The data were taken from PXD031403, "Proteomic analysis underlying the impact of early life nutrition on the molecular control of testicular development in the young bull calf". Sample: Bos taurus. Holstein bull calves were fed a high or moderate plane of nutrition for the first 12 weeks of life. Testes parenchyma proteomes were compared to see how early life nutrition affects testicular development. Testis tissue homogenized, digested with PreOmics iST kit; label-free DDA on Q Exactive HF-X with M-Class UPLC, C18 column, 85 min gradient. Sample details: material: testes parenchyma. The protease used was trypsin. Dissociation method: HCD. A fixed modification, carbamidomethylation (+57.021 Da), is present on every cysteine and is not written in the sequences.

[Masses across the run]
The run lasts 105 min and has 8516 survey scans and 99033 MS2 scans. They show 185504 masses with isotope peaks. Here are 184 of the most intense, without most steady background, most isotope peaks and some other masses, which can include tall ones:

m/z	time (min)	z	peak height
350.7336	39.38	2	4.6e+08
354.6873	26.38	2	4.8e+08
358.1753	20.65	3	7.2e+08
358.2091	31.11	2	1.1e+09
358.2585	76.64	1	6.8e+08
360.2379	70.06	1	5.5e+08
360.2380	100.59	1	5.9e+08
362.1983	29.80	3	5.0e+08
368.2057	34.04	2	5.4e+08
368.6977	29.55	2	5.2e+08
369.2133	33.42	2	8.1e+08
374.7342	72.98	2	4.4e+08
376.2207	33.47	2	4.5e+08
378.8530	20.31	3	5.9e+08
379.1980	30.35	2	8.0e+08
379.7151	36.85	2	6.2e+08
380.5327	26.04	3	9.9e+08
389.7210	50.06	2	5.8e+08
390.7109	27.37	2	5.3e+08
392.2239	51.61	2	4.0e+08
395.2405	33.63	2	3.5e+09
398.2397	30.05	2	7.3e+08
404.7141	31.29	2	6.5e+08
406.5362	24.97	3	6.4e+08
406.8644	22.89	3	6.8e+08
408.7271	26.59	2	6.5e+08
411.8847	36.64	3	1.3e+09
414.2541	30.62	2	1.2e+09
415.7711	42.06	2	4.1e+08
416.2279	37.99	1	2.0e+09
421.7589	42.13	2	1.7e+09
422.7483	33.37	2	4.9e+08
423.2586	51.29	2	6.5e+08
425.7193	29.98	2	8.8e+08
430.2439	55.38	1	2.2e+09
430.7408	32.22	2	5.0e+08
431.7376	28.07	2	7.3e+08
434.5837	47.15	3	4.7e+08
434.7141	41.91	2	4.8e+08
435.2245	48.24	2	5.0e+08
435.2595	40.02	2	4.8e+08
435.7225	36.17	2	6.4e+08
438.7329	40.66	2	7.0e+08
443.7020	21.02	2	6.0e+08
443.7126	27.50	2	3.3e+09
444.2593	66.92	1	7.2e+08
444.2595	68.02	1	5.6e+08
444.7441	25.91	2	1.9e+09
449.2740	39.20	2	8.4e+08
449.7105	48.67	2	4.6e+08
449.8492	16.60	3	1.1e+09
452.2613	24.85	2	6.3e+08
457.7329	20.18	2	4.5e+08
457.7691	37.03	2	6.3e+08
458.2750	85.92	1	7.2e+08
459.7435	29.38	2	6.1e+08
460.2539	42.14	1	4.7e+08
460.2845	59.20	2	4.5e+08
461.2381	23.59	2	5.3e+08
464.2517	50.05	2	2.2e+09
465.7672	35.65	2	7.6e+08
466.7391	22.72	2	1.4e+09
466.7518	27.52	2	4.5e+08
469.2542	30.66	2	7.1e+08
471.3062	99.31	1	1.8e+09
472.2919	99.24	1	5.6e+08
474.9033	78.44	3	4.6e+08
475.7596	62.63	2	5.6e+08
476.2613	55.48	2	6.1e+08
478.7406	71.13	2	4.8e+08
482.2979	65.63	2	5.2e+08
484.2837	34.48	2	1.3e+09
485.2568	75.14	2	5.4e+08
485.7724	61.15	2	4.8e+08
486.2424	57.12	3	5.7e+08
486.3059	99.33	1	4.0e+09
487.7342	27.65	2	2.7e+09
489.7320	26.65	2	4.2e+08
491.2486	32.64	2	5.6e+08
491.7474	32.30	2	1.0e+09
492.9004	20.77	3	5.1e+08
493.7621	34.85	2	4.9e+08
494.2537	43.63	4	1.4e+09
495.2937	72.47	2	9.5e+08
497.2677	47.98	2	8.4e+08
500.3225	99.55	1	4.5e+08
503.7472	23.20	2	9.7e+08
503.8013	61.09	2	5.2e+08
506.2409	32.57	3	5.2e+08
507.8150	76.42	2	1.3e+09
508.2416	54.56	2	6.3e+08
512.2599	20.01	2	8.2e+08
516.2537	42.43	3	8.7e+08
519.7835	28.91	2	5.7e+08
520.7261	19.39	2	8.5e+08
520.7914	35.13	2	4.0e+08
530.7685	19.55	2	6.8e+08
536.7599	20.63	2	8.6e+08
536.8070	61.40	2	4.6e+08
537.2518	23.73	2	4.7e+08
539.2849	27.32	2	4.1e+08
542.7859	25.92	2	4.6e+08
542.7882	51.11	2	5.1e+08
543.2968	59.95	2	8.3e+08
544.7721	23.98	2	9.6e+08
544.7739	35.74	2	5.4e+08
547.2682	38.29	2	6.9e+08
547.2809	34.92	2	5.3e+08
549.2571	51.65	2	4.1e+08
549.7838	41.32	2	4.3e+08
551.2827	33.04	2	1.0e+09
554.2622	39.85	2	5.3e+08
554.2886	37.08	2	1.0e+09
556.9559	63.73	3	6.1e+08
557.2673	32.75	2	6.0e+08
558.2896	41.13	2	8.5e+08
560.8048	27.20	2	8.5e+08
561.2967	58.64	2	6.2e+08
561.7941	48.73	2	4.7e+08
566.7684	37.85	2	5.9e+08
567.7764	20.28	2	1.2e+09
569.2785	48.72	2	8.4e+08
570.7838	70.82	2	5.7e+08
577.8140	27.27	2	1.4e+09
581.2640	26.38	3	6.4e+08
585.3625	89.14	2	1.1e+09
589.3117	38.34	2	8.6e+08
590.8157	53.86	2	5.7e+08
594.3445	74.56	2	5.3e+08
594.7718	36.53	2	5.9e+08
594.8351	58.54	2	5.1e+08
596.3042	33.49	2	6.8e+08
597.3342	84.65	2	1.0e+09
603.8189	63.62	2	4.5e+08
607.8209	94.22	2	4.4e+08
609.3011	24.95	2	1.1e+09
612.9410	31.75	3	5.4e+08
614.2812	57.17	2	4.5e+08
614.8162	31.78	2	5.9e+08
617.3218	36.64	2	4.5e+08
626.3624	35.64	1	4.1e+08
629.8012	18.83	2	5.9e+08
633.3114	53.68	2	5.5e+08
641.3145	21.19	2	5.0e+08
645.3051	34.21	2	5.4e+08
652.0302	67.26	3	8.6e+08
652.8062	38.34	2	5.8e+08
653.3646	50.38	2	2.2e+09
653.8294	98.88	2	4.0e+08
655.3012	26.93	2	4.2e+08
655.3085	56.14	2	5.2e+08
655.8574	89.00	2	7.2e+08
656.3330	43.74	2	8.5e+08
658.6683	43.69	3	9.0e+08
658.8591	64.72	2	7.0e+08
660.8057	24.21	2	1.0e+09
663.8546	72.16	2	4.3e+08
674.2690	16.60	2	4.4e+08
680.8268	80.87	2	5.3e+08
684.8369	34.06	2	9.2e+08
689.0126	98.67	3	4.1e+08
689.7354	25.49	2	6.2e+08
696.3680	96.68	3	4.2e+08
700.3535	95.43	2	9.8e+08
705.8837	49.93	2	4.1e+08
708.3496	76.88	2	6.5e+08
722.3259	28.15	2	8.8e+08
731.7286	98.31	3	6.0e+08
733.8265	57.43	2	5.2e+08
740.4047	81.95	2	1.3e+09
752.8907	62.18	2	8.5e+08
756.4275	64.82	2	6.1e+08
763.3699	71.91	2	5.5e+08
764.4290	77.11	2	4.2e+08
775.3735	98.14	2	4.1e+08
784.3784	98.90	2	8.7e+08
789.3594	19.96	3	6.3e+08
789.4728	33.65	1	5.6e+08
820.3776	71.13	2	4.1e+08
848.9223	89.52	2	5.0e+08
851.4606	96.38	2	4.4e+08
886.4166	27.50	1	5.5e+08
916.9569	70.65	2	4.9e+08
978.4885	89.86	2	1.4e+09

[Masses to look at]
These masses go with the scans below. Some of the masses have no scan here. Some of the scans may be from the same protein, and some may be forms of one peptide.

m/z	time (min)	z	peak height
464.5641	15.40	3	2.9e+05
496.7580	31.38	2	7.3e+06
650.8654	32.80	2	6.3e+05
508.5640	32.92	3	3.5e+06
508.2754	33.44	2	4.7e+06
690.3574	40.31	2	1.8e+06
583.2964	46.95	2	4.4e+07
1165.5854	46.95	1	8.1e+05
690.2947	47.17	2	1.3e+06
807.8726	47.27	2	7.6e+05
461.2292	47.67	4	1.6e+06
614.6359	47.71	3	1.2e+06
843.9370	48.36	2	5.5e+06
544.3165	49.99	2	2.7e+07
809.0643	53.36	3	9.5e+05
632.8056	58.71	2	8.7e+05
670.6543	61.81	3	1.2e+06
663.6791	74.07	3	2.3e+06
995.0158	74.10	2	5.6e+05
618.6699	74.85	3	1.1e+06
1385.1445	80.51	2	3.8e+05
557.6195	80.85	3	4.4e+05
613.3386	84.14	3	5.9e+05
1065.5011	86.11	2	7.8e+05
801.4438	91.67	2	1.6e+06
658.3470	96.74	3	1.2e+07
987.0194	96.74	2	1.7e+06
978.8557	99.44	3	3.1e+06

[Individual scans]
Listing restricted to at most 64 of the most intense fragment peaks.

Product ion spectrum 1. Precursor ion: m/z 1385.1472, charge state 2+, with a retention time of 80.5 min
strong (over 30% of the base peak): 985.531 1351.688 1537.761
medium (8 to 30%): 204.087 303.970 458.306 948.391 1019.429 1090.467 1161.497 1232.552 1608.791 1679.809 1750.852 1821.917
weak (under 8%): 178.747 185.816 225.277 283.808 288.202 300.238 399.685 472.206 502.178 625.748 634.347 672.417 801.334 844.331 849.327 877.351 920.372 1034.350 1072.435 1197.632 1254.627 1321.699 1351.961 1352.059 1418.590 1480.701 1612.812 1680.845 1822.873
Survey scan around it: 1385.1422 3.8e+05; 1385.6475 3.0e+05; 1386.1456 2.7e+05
Fragment assignments: y2 +LR (288.202) | y4 +GL (458.306) | y6 +VD (672.417) | y9 +PSE (985.531) | y11 +PD (1197.632) | y12 +G (1254.627) | y13 +P (1351.688) | y14 +E (1480.701) | y15 +G (1537.761) | y16 +A (1608.791) | y17 +A (1679.809) | y18 +A (1750.852) | y19 +A (1821.917) | b7 (877.351) | b8 +A (948.391) | b9 +A (1019.429) | b10 +A (1090.467) | b11 +A (1161.497) | b12 +A (1232.552) | b14 +GE (1418.590) | int(VDEQ) (472.206) | int(DEQE) (502.178)
Best candidate: FVDEQEEAAAAAGEPGPDPSEVDGLLR
ID confidence: confident, 99%
Protein: Actin-related protein 2/3 complex subunit 5-like protein (ARPC5L, Q5E963)

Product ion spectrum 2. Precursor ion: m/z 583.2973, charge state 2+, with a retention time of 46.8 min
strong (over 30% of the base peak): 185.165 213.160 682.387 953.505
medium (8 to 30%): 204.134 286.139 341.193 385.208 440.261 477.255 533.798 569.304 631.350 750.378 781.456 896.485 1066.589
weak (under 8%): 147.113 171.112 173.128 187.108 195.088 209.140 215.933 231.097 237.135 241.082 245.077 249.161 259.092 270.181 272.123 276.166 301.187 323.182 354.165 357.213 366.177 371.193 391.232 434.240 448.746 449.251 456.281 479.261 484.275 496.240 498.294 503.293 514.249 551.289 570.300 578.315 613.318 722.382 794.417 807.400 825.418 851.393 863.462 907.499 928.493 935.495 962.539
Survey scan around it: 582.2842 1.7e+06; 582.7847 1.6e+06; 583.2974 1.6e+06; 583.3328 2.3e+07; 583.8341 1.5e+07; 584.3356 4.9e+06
Fragment assignments: y2 +TR (276.166) | y4 +NL (503.293) | y5 +Q (631.350) | y6 +Y (794.417) | y7 +L (907.499) | b2 +EE (259.092) | b2-H2O (241.082) | b3-H2O (354.165) | a2 (231.097)
Best candidate: EELYQNLTR
ID confidence: fairly confident, 90%
Protein: Spectrin alpha, non-erythrocytic 1 (SPTAN1, A0A3Q1LWG5)
Probably co-isolated: VLGDVIEVHGK, 2+, precursor 583.33. Ions: y1 (147.113) | y2 (204.134) | b2 (213.160) | b3 (270.181) | y3 (341.193) | b4 (385.208) | y4 (440.261) | b5 (484.275) | y5 (569.304) | y6 (682.387) | y7 (781.456) | y8 (896.485) | y9 (953.505) | y10 (1066.589)

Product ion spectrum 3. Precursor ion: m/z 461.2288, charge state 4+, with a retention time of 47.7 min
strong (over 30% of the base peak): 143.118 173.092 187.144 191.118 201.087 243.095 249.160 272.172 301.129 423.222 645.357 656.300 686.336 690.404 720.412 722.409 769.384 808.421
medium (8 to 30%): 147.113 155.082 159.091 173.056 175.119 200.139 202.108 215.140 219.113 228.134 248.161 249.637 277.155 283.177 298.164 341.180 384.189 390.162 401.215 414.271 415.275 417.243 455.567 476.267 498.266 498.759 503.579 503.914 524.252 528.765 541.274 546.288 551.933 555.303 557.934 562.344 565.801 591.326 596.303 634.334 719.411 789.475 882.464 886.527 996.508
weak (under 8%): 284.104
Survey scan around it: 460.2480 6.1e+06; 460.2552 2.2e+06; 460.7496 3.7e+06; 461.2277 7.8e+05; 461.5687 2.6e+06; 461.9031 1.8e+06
Fragment assignments: y1 +R (175.119) | y2 +P (272.172) | y3 +E (401.215) | y8++ (528.765) | y11++ +SVE (686.336) | y12+++ +H (503.579) | y13+++ +Y (557.934) | b13+++ (524.252) | y3-NH3 (384.189) | a2 (143.118) | immonium W (159.091) | y12+++ 13C (503.914)
Best candidate: GLYHSVEWRPSEEPR
ID confidence: confident, 99%
Protein: Procollagen galactosyltransferase 1 (COLGALT1, A5PK45)

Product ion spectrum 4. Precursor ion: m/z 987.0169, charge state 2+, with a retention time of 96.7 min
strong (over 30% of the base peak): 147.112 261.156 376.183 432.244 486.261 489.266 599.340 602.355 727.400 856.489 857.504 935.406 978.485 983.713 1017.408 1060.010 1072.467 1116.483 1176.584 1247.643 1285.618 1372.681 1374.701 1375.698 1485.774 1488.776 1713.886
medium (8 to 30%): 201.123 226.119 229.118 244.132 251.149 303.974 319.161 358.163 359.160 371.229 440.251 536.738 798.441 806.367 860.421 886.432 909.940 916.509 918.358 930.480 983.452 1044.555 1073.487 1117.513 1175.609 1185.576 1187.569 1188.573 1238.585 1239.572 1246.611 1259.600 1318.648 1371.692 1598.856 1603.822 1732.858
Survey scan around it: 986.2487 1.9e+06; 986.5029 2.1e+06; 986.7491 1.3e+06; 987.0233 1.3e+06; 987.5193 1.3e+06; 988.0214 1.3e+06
Fragment assignments: y1 +K (147.112) | y2 +N (261.156) | y3 +D (376.183) | y4 +L (489.266) | y5 +I (602.355) | y9 (1044.555) | y10 +M (1175.609) | y11 +A (1246.611) | y13 +GA (1374.701) | b3 +KIE (371.229) | b4 +D (486.261) | b5 +L (599.340) | b7 +GA (727.400) | b8 +A (798.441) | b11 +MEE (1187.569) | b13 +AL (1371.692) | y2-NH3 (244.132) | y3-NH3 (359.160) | precursor-NH3++ (978.485) | int(IED) (358.163) | b11 13C (1188.573)
Best candidate: KIEDLGAAMEEALILDNK
ID confidence: confident, 99%
Protein: Spectrin alpha, non-erythrocytic 1 (SPTAN1, A0A3Q1LWG5)
Probably co-isolated: KDDNNESDVVENLDEIYHTGTFVQIHEMQDLGDK, 4+, precursor 987.71. Ions: y3 (319.161) | y4 (432.244) | y7 (806.367) | b9 (1017.408) | y9 (1072.467) | b10 (1116.483)

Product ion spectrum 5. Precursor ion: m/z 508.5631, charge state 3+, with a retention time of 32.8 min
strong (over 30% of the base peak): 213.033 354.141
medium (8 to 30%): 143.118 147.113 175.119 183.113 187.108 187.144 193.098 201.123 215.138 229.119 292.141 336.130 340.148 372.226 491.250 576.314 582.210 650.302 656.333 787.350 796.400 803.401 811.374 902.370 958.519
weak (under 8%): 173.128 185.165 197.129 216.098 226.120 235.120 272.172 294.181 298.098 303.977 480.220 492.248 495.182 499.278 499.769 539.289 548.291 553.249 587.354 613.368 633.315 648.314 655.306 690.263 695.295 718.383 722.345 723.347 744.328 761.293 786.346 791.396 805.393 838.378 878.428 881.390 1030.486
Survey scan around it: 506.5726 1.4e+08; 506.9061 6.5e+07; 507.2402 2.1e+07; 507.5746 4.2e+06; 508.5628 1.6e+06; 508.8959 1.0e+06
Fragment assignments: y1 +K (147.113) | y3 +PQ (372.226) | y5 +MM(ox) (650.302) | b6 (690.263) | b7 +A (761.293)
Best candidate: KSDEDDALMM(ox)PQK
ID confidence: tentative, 50%
Could also be: KSDEDDALM(ox)MPQK, tentative, 40%
Protein: CD82 antigen (CD82, A0AAA9RU66)

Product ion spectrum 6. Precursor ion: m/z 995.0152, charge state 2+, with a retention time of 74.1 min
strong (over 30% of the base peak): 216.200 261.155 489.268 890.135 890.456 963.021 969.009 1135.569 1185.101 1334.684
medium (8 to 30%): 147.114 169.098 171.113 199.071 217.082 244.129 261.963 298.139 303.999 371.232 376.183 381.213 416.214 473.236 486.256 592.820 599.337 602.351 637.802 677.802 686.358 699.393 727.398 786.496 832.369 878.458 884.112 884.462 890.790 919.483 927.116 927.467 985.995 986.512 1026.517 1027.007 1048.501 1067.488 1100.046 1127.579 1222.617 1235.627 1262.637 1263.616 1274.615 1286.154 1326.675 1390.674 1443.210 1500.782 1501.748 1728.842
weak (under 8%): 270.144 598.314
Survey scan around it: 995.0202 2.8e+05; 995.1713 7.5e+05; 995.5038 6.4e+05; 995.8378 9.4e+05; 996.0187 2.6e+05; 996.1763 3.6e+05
Relative to scan 4, this peptide measures about 16.00 Da heavier. Recurring here: scan 4's b4, b5, b7, y1, y2, y3, y4 and y5. Moved by the same mass: scan 4's y13 to 1390.674.
Fragment assignments: y1 +K (147.114) | y2 +N (261.155) | y3 +D (376.183) | y4 +L (489.268) | y5 +I (602.351) | y11 (1262.637) | y13 +GA (1390.674) | b3 +KIE (371.232) | b4 +D (486.256) | b5 +L (599.337) | b7 +GA (727.398) | b9++ +AM(ox) (473.236) | b12 +EEA (1274.615) | b12++ (637.802) | b14 +LI (1500.782) | b16 +LD (1728.842) | y2-NH3 (244.129) | b9-H2O (927.467) | precursor-CH4SO++ (963.021) | precursor-H2O++ (985.995) | precursor-NH3++ (986.512)
Best candidate: KIEDLGAAM(ox)EEALILDNK
ID confidence: confident, 99%
Protein: Spectrin alpha, non-erythrocytic 1 (SPTAN1, A0A3Q1LWG5)

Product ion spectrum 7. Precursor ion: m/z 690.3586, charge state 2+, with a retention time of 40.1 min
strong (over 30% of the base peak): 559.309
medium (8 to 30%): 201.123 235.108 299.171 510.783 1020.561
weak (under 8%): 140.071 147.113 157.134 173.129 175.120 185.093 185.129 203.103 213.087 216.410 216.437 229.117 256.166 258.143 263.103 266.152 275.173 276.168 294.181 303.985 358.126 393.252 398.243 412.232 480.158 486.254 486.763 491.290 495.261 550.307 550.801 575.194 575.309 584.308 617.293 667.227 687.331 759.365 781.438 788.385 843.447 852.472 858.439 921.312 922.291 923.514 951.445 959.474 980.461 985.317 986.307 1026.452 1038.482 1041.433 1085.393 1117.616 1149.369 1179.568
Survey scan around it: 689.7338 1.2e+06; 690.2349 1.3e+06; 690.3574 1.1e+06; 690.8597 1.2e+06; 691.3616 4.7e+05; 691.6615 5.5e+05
Fragment assignments: y1 +K (147.113) | y2 +Q (275.173) | y3 +H (412.232) | y7 (781.438) | y8 +A (852.472) | y9 +A (923.514) | y10 +P (1020.561) | y10++ (510.783) | y11 +P (1117.616) | y11++ (559.309) | b2 +DF (263.103) | y2-NH3 (258.143) | y11-NH3++ (550.801) | a2 (235.108) | int(PPA) (266.152) | int(AQV) (299.171)
Best candidate: DFPPAAAQVAHQK
ID confidence: confident, 99%
Protein: Death-associated protein 1 (DAP, Q5EAE6)

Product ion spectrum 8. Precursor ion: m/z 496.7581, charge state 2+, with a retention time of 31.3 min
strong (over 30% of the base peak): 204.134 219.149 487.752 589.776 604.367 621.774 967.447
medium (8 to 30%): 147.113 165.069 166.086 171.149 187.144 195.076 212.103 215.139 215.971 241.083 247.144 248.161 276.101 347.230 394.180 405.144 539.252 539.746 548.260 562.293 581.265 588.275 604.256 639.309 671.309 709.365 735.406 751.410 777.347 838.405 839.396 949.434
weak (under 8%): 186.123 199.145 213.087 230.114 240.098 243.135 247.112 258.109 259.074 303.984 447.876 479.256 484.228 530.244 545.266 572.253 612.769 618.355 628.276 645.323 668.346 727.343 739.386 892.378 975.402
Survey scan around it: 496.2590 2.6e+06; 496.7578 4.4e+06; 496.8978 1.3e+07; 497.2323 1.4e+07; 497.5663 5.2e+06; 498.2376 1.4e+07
Fragment assignments: y1 +K (147.113) | y2 +T (248.161) | y3 +V (347.230) | y6 +GSI (604.367) | y7 +M (735.406) | b2 +QE (258.109) | b2-H2O (240.098) | b2-NH3 (241.083) | b6-H2O (628.276) | b7-H2O (727.343) | a2 (230.114) | precursor-H2O++ (487.752)
Best candidate: QEMGSIVTK
ID confidence: confident, 99%
Protein: CD82 antigen (CD82, A0AAA9RU66)
Probably co-isolated: FVM(ox)QEEFSRDGK, 3+, precursor 496.90. Ions: y2 (204.134) | b2 (247.144) | b3 (394.180) | y5 (562.293) | y6 (709.365) | y7 (838.405) | y8 (967.447)

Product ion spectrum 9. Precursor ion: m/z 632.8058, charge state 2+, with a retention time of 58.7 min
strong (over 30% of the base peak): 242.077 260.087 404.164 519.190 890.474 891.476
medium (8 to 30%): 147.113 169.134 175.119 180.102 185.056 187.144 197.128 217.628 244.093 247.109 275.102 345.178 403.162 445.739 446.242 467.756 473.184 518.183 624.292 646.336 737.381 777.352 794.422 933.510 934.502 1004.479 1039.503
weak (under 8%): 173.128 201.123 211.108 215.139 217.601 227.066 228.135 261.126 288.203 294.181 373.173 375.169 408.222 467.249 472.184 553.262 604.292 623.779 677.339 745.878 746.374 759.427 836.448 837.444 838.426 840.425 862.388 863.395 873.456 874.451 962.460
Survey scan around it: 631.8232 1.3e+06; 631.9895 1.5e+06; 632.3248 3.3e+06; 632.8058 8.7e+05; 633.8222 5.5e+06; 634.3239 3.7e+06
Fragment assignments: y1 +R (175.119) | y6 (777.352) | y8 +NL (1004.479) | b2 +LM(ox) (261.126) | b3 +N (375.169) | b7 (862.388) | b2-CH4SO (197.128) | precursor-NH3++ (624.292)
Best candidate: LM(ox)NLMQDVER
ID confidence: fairly confident, 90%
Protein: Procollagen galactosyltransferase 1 (COLGALT1, A5PK45)
Probably co-isolated: DSGLPSQGLNFK, 2+, precursor 631.82. Ions: y1 (147.113) | b3 (260.087) | y2 (294.181) | b4 (373.173) | y3 (408.222) | y8 (890.474)

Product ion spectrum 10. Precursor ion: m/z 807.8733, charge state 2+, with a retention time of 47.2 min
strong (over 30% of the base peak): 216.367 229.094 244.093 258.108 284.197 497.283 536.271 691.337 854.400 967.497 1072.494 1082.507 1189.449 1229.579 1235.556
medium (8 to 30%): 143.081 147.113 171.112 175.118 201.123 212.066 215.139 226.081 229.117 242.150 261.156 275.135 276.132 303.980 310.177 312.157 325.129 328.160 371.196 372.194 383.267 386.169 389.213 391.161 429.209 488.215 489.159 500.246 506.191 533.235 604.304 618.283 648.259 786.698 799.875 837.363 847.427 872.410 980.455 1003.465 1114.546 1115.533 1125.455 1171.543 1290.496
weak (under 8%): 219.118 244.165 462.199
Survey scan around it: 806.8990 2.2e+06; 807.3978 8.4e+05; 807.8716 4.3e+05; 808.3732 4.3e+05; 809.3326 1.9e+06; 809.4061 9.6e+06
Fragment assignments: y1 +K (147.113) | y2 +N (261.156) | y3 +Q (389.213) | y5 +SQ (604.304) | y6 +S (691.337) | y7 +Y (854.400) | y9 +DI (1082.507) | y10 +F (1229.579) | b2 +AA (143.081) | b3 +D (258.108) | b4 +Q (386.169) | b5 +F (533.235) | b6 +D (648.259) | y4-NH3 (500.246) | int(DQF) (391.161) | int(ADQF) (462.199) | int(DQFD) (506.191)
Best candidate: AADQFDIYSSQQNK
ID confidence: confident, 99%
Protein: UPF0461 protein C5orf24 homolog (Q0II29)

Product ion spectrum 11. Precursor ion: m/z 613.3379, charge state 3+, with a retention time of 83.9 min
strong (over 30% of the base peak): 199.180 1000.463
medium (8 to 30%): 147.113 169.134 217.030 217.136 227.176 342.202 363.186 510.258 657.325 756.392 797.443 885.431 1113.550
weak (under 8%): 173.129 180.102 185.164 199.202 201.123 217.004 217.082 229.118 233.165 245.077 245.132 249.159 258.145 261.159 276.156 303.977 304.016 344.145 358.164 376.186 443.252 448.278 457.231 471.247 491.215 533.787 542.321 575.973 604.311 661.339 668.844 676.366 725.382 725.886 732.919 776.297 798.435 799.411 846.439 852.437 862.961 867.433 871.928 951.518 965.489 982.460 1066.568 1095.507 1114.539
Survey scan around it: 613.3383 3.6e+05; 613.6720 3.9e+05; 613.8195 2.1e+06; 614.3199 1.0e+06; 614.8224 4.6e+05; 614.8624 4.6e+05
Fragment assignments: y1 +K (147.113) | y2 +E (276.156) | y11++ (732.919) | y12++ +E (797.443) | y13++ +M (862.961) | b2 +LM (245.132) | b10++ (668.844) | b11++ +L (725.382) | y2-H2O (258.145) | a2 (217.136) | b11++ 13C (725.886)
Best candidate: LMELHRQWELLLEK
ID confidence: fairly confident, 90%
Protein: Spectrin alpha, non-erythrocytic 1 (SPTAN1, A0A3Q1LWG5)
Probably co-isolated: LLDEVFFSEK, 2+, precursor 613.82. Ions: b2 (227.176) | b3 (342.202) | y3 (363.186) | b4 (471.247) | y4 (510.258) | y5 (657.325) | y6 (756.392) | y7 (885.431) | y8 (1000.463) | y9 (1113.550)

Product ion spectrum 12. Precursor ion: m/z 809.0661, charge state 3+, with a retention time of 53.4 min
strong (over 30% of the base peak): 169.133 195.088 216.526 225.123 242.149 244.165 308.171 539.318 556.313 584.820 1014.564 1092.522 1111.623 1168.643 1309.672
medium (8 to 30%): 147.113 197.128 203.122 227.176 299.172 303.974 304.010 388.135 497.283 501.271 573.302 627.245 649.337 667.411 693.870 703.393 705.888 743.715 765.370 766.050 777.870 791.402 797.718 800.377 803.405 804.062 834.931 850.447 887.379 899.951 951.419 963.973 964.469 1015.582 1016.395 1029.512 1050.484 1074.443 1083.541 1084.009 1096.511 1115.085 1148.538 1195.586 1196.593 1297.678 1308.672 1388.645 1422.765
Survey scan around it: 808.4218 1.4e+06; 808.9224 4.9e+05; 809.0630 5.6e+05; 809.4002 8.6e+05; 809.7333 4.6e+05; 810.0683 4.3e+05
Fragment assignments: y1 +K (147.113) | y2 +P (244.165) | y5 +PPT (539.318) | y6 +K (667.411) | y9 +PSY (1014.564) | y10 +P (1111.623) | y10++ (556.313) | y11 +G (1168.643) | y11++ (584.820) | y12 +E (1297.678) | y12++ (649.337) | y13++ +L (705.888) | y15++ +EE (834.931) | y17++ +EE (963.973) | y20++ +GAE (1092.522) | b2 +LQ (242.149) | b3 +G (299.172) | y20-NH3++ (1084.009) | b2-NH3 (225.123) | int(EEE) (388.135) | int(PPSYK) (573.302) | y17++ 13C (964.469)
Best candidate: LQGAEEEEELEGPPSYKPPTPK
ID confidence: confident, 99%
Protein: Nectin cell adhesion molecule 2 (NECTIN2, A0A3Q1MRJ9)

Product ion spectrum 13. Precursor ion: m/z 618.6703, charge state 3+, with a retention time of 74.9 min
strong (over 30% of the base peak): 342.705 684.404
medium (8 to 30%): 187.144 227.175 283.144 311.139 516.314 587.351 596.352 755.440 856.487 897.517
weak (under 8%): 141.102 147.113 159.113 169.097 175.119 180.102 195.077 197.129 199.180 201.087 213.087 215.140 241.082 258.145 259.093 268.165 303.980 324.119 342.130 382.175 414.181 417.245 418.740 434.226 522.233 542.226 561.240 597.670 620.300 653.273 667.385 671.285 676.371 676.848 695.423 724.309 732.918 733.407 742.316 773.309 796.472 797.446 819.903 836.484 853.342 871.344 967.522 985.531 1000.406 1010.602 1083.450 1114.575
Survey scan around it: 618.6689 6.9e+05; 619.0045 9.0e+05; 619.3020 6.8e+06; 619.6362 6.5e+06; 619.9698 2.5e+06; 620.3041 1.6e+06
Relative to scan 11, the neutral mass is about 16.00 Da heavier. The peaks in common include that scan's y1, y11++ and y12++. Shifted by that mass, divided by the ion's charge: scan 11's b10++ to 676.848.
Fragment assignments: y1 +K (147.113) | y10++ (676.371) | y11++ +L (732.918) | y12++ +E (797.446) | b9++ (620.300) | b10++ +L (676.848) | y2-H2O (258.145) | y10-H2O++ (667.385) | b2-CH4SO (197.129)
Best candidate: LM(ox)ELHRQWELLLEK
ID confidence: fairly confident, 90%
Protein: Spectrin alpha, non-erythrocytic 1 (SPTAN1, A0A3Q1LWG5)
Probably co-isolated: YFAGTMAEETAPAVLER, 3+, precursor 619.30. Ions: y1 (175.119) | b2 (311.139) | b3 (382.175) | y3 (417.245) | y4 (516.314) | y5 (587.351) | b6 (671.285) | y6 (684.404) | y7 (755.440) | y8 (856.487) | y9 (985.531) | b9 (1000.406) | y10 (1114.575)

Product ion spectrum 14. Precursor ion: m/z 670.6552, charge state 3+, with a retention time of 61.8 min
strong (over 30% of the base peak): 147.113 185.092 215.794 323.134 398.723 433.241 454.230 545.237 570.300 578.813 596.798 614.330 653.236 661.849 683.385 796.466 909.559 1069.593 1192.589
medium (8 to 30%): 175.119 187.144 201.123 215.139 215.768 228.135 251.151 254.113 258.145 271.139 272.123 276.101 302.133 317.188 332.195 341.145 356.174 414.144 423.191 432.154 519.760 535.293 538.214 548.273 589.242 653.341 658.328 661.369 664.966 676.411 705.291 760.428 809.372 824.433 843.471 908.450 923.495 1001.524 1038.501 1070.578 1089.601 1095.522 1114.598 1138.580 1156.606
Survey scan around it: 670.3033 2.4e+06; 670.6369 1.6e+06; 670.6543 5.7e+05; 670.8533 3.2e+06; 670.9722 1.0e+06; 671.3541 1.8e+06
Fragment assignments: y1 +R (175.119) | y8 (1038.501) | y8++ (519.760) | y9 +G (1095.522) | y9++ (548.273) | y10 +P (1192.589) | y10++ (596.798) | y11++ +L (653.341) | b2 +M(ox)Q (276.101) | b6 (705.291) | b9-CH4SO (908.450)
Best candidate: M(ox)QQTEALPGPSLDQWHR
ID confidence: fairly confident, 90%
Protein: ADP-ribosylation factor-like protein 6-interacting protein 4 (ARL6IP4, A0AAA9TN08)

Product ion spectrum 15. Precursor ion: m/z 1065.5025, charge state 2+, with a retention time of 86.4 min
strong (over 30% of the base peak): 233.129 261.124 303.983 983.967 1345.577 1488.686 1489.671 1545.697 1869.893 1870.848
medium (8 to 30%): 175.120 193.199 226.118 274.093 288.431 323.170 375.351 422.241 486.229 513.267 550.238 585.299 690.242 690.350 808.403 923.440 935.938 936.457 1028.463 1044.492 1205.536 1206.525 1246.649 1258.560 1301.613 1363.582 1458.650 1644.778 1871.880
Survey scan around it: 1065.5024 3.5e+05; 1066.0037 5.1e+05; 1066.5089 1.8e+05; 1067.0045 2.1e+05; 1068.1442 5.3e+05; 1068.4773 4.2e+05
Fragment assignments: y1 +R (175.120) | y6 (808.403) | y7 +D (923.440) | y10 +GYD (1258.560) | y11 +S (1345.577) | y12 +I (1458.650) | y13 +S (1545.697) | y14 +V (1644.778) | y16 +PQ (1869.893) | y17++ +P (983.967) | b2 +YP (261.124) | b4 +PQ (486.229) | b5 +V (585.299) | a2 (233.129) | int(PQ) (226.118) | int(PPQ) (323.170) | int(PPQV) (422.241)
Best candidate: YPPQVSISGYDDNWYIGR
ID confidence: confident, 99%
Protein: Nectin cell adhesion molecule 2 (NECTIN2, A0A3Q1MRJ9)

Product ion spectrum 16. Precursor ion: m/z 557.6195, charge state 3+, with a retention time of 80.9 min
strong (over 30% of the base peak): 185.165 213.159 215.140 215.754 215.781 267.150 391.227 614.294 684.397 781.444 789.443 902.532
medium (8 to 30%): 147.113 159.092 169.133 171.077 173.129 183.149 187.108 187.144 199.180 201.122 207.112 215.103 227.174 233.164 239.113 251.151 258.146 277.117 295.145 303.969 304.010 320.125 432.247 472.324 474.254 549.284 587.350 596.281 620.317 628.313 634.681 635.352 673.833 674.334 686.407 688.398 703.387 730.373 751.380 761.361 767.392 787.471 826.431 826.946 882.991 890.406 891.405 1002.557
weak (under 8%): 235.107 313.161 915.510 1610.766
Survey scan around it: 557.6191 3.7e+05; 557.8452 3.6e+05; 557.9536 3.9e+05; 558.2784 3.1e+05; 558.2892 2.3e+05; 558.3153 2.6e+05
Fragment assignments: y1 +K (147.113) | y4 +PTE (474.254) | y5 +L (587.350) | y6 +P (684.397) | y7 +P (781.444) | y7++ (391.227) | y13++ (767.392) | b2 +HL (251.151) | b5 +DTF (614.294) | b6 +F (761.361) | b7 +E (890.406) | y2-H2O (258.146) | b5-H2O (596.281) | b7 13C (891.405)
Best candidate: HLDTFFEPPLPTEK
ID confidence: confident, 99%
Protein: Peroxisomal N(1)-acetyl-spermine/spermidine oxidase (PAOX, F1MQP7)

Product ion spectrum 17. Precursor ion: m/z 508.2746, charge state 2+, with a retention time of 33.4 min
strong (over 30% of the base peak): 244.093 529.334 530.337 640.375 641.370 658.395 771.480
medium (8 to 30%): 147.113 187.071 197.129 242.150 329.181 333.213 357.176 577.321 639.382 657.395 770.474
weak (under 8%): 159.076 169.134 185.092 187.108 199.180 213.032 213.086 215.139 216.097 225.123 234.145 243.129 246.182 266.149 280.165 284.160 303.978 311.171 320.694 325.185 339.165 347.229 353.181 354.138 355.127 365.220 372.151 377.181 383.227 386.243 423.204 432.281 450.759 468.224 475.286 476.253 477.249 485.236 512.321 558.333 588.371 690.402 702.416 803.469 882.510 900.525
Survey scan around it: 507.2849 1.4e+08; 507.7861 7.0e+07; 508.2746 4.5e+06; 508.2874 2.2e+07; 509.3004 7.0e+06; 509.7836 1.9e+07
Fragment assignments: y1 +K (147.113) | y2 +S (234.145) | y3 +L (347.229) | y4 +Q (475.286) | y5 +I (588.371) | y6 +N (702.416) | y7 +T (803.469) | y8 +P (900.525) | y8++ (450.759) | b2 +DP (213.086) | y8-H2O (882.510) | a2 (185.092)
Best candidate: DPTNIQLSK
ID confidence: fairly confident, 90%
Protein: Spectrin alpha, non-erythrocytic 1 (SPTAN1, A0A3Q1LWG5)
Probably co-isolated: GGEIQPVSVK, 2+, precursor 507.29. Ions: b3 (244.093) | y2 (246.182) | y3 (333.213) | b4 (357.176) | y4 (432.281) | b5 (485.236) | y5 (529.334) | y6 (657.395) | y7 (770.474)

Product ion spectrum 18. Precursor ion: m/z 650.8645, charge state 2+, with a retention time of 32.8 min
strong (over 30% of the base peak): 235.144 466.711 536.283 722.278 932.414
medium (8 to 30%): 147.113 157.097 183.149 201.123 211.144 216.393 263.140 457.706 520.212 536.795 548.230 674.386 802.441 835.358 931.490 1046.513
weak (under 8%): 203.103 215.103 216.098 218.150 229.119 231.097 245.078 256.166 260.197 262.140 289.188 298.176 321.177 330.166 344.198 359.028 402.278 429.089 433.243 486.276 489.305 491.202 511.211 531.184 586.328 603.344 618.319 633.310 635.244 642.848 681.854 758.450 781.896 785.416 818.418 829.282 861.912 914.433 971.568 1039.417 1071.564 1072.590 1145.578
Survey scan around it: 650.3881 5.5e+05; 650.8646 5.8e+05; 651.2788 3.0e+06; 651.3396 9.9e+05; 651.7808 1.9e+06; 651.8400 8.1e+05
Fragment assignments: y1 +K (147.113) | y6 (758.450) | y8 +NV (971.568) | y8++ (486.276) | y9 +T (1072.590) | b2 +DL (229.119) | b3 +T (330.166) | a2 (201.123)
Best candidate: DLTNVQNLQKK
ID confidence: fairly confident, 90%
Protein: Spectrin alpha, non-erythrocytic 1 (SPTAN1, A0A3Q1LWG5)
Probably co-isolated: GVVDEQANSAALK, 2+, precursor 651.34. Ions: b2 (157.097) | b3 (256.166) | y2 (260.197) | y5 (489.305) | y6 (603.344) | y7 (674.386) | y8 (802.441) | y9 (931.490) | y10 (1046.513) | y11 (1145.578)

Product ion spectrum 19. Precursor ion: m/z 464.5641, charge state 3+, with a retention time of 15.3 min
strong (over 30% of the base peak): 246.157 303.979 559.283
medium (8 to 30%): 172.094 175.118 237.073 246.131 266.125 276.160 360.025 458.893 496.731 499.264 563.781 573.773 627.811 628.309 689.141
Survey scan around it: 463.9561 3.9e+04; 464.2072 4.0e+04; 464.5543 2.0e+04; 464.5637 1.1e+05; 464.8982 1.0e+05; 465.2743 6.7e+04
Fragment assignments: y1 +R (175.118) | y2 +A (246.157) | y8++ (499.264) | y9++ +E (563.781) | y10++ +Q (627.811) | b2 +HQ (266.125) | b9++ (573.773) | precursor-NH3+++ (458.893) | y10++ 13C (628.309)
Best candidate: HQEHRTEIDAR
ID confidence: fairly confident, 90%
Protein: Spectrin alpha, non-erythrocytic 1 (SPTAN1, A0A3Q1LWG5)

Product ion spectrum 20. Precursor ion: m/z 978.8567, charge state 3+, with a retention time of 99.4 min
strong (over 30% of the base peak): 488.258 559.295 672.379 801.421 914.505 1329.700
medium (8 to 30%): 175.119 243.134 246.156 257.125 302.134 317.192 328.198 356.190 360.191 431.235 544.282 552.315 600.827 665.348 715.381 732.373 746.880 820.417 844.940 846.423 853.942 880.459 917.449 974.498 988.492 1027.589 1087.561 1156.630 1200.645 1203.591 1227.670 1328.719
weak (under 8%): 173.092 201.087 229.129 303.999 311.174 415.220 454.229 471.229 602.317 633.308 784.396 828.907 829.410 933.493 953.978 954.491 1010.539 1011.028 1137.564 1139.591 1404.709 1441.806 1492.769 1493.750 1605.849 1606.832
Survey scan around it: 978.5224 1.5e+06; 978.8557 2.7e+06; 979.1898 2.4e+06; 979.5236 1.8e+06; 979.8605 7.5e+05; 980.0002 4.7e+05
Fragment assignments: none
Best candidate: no confident match

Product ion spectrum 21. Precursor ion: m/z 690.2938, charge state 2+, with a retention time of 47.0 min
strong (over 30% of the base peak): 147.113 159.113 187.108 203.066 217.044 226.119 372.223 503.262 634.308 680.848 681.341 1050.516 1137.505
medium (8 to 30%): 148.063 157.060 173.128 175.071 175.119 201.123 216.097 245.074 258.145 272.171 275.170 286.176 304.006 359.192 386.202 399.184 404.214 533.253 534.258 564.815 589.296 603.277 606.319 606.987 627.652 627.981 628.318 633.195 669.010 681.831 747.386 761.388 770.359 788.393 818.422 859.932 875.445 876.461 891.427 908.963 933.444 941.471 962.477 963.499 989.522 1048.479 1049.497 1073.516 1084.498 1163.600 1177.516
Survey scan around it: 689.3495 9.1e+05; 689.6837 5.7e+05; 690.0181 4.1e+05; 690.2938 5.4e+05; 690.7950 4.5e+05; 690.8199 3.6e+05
Fragment assignments: y1 +K (147.113) | y2 +Q (275.170) | y3 +P (372.223) | y4 +M (503.262) | y5 +M (634.308) | y6 +L (747.386) | y7 +A (818.422) | y8 +D (933.444) | y9 +D (1048.479) | y10 +E (1177.516) | b2 +SD (203.066) | b6 (633.195) | y2-NH3 (258.145) | a2 (175.071)
Best candidate: SDEDDALMMPQK
ID confidence: confident, 99%
Protein: CD82 antigen (CD82, A0AAA9RU66)

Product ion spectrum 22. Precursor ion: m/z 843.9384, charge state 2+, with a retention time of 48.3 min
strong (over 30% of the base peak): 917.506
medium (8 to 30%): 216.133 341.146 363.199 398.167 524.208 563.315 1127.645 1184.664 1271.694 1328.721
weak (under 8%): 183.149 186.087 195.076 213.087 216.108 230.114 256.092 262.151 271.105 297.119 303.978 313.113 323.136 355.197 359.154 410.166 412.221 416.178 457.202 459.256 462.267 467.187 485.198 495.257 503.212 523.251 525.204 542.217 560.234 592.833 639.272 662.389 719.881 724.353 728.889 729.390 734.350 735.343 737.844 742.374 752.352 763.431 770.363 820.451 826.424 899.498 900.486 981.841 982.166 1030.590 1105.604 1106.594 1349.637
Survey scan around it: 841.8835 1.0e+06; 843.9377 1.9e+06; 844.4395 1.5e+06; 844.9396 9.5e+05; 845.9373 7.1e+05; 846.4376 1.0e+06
Fragment assignments: y2 +SR (262.151) | y3 +T (363.199) | y4 +V (462.267) | y5 +T (563.315) | y6 +V (662.389) | y7 +T (763.431) | y8 +G (820.451) | y9 +P (917.506) | y9++ (459.256) | y10 +L (1030.590) | y11 +P (1127.645) | y12 +G (1184.664) | y12++ (592.833) | y13 +S (1271.694) | y14 +G (1328.721) | y15++ +Q (728.889) | b3 +ETQ (359.154) | b4 +G (416.178) | b5 +S (503.212) | b6 +G (560.234) | b8 +PL (770.363) | y9-H2O (899.498) | y9-NH3 (900.486) | y15-H2O++ (719.881) | b2-H2O (213.087) | b3-H2O (341.146) | b4-H2O (398.167) | b5-H2O (485.198) | b6-H2O (542.217) | b7-H2O (639.272) | b8-H2O (752.352) | a8 (742.374) | int(QG) (186.087) | int(TQ) (230.114) | int(SGPL) (355.197) | y15++ 13C (729.390)
Best candidate: ETQGSGPLPGTVTVTSR
ID confidence: confident, 99%
Protein: Nectin cell adhesion molecule 2 (NECTIN2, A0A3Q1MRJ9)

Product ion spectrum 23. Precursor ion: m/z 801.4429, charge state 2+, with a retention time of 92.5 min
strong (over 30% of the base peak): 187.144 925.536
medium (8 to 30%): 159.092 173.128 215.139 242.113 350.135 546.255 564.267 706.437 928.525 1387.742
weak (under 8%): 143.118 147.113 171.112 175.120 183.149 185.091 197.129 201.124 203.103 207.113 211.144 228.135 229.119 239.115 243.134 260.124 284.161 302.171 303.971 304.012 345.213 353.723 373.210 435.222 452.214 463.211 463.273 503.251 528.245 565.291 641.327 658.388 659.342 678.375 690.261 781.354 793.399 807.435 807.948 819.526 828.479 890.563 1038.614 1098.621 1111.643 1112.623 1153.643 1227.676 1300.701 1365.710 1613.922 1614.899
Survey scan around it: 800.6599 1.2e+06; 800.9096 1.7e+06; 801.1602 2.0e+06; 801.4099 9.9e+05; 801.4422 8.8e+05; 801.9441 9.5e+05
Fragment assignments: y1 +K (147.113) | y7 (828.479) | y8 +P (925.536) | y8++ (463.273) | y9 +I (1038.614) | y10 +D (1153.643) | y11 +F (1300.701) | y12 +S (1387.742) | b2 +TI (215.139) | b3 +S (302.171) | b5 +FD (564.267) | b2-H2O (197.129) | b3-H2O (284.161) | b5-H2O (546.255) | b6-H2O (659.342) | a2 (187.144) | int(IS-CO) (173.128) | int(IP-CO) (183.149) | int(IS) (201.124) | int(IP) (211.144) | int(DI) (229.119) | int(EI) (243.134) | int(SFD) (350.135) | int(PPQE) (452.214)
Best candidate: TISFDIPPQEILTK
ID confidence: confident, 99%
Protein: STOM protein (STOM, A8E4P3)
Probably co-isolated: TTGIVM(ox)DSGDGVTHTVPIYEGYALPHAILR, 4+, precursor 800.66. Ions: y1 (175.120) | b2 (203.103) | b3 (260.124) | b4 (373.210) | y6 (706.437) | y8 (890.563)

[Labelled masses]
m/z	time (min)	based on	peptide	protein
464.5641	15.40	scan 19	HQEHRTEIDAR	SPTAN1
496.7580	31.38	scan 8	QEMGSIVTK	CD82
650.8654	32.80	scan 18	DLTNVQNLQKK	SPTAN1
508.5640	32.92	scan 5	KSDEDDALMM(ox)PQK (site uncertain)	CD82
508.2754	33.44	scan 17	DPTNIQLSK	SPTAN1
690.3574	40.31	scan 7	DFPPAAAQVAHQK	DAP
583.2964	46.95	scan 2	EELYQNLTR	SPTAN1
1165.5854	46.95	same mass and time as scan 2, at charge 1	EELYQNLTR	SPTAN1
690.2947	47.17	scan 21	SDEDDALMMPQK	CD82
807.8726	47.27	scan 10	AADQFDIYSSQQNK	UPF0461 protein C5orf24 homolog (Q0II29)
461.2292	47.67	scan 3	GLYHSVEWRPSEEPR	COLGALT1
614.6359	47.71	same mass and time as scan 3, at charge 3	GLYHSVEWRPSEEPR	COLGALT1
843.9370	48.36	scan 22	ETQGSGPLPGTVTVTSR	NECTIN2
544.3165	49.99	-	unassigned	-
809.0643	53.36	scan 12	LQGAEEEEELEGPPSYKPPTPK	NECTIN2
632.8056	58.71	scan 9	LM(ox)NLMQDVER	COLGALT1
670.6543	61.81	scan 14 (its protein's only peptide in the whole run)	M(ox)QQTEALPGPSLDQWHR	ARL6IP4 (rests on one peptide)
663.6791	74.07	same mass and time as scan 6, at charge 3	KIEDLGAAM(ox)EEALILDNK	SPTAN1
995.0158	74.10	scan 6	KIEDLGAAM(ox)EEALILDNK	SPTAN1
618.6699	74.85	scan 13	LM(ox)ELHRQWELLLEK	SPTAN1
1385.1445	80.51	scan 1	FVDEQEEAAAAAGEPGPDPSEVDGLLR	ARPC5L
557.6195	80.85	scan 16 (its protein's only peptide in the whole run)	HLDTFFEPPLPTEK	PAOX (rests on one peptide)
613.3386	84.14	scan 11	LMELHRQWELLLEK	SPTAN1
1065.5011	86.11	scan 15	YPPQVSISGYDDNWYIGR	NECTIN2
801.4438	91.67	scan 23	TISFDIPPQEILTK	STOM
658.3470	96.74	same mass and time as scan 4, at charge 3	KIEDLGAAMEEALILDNK	SPTAN1
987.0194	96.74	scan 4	KIEDLGAAMEEALILDNK	SPTAN1
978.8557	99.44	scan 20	unassigned	-

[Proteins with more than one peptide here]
- Scans 2, 4, 6, 11, 13, 17, 18 and 19: 6 peptides of Spectrin alpha, non-erythrocytic 1 (SPTAN1, A0A3Q1LWG5). These scans cover residues 124-137, 709-719, 1361-1371, 1561-1569, 2270-2287 and 2433-2441 of its 2478 residues.
- Scans 3 and 9: 2 peptides of Procollagen galactosyltransferase 1 (COLGALT1, A5PK45). These scans cover residues 111-125 and 449-458 of its 623 residues.
- Scans 5, 8 and 21: 3 peptides of CD82 antigen (CD82, A0AAA9RU66). These scans cover residues 231-239 and 294-306 of its 384 residues.
- Scans 12, 15 and 22: 3 peptides of Nectin cell adhesion molecule 2 (NECTIN2, A0A3Q1MRJ9). These scans cover residues 209-225, 262-279 and 394-415 of its 539 residues.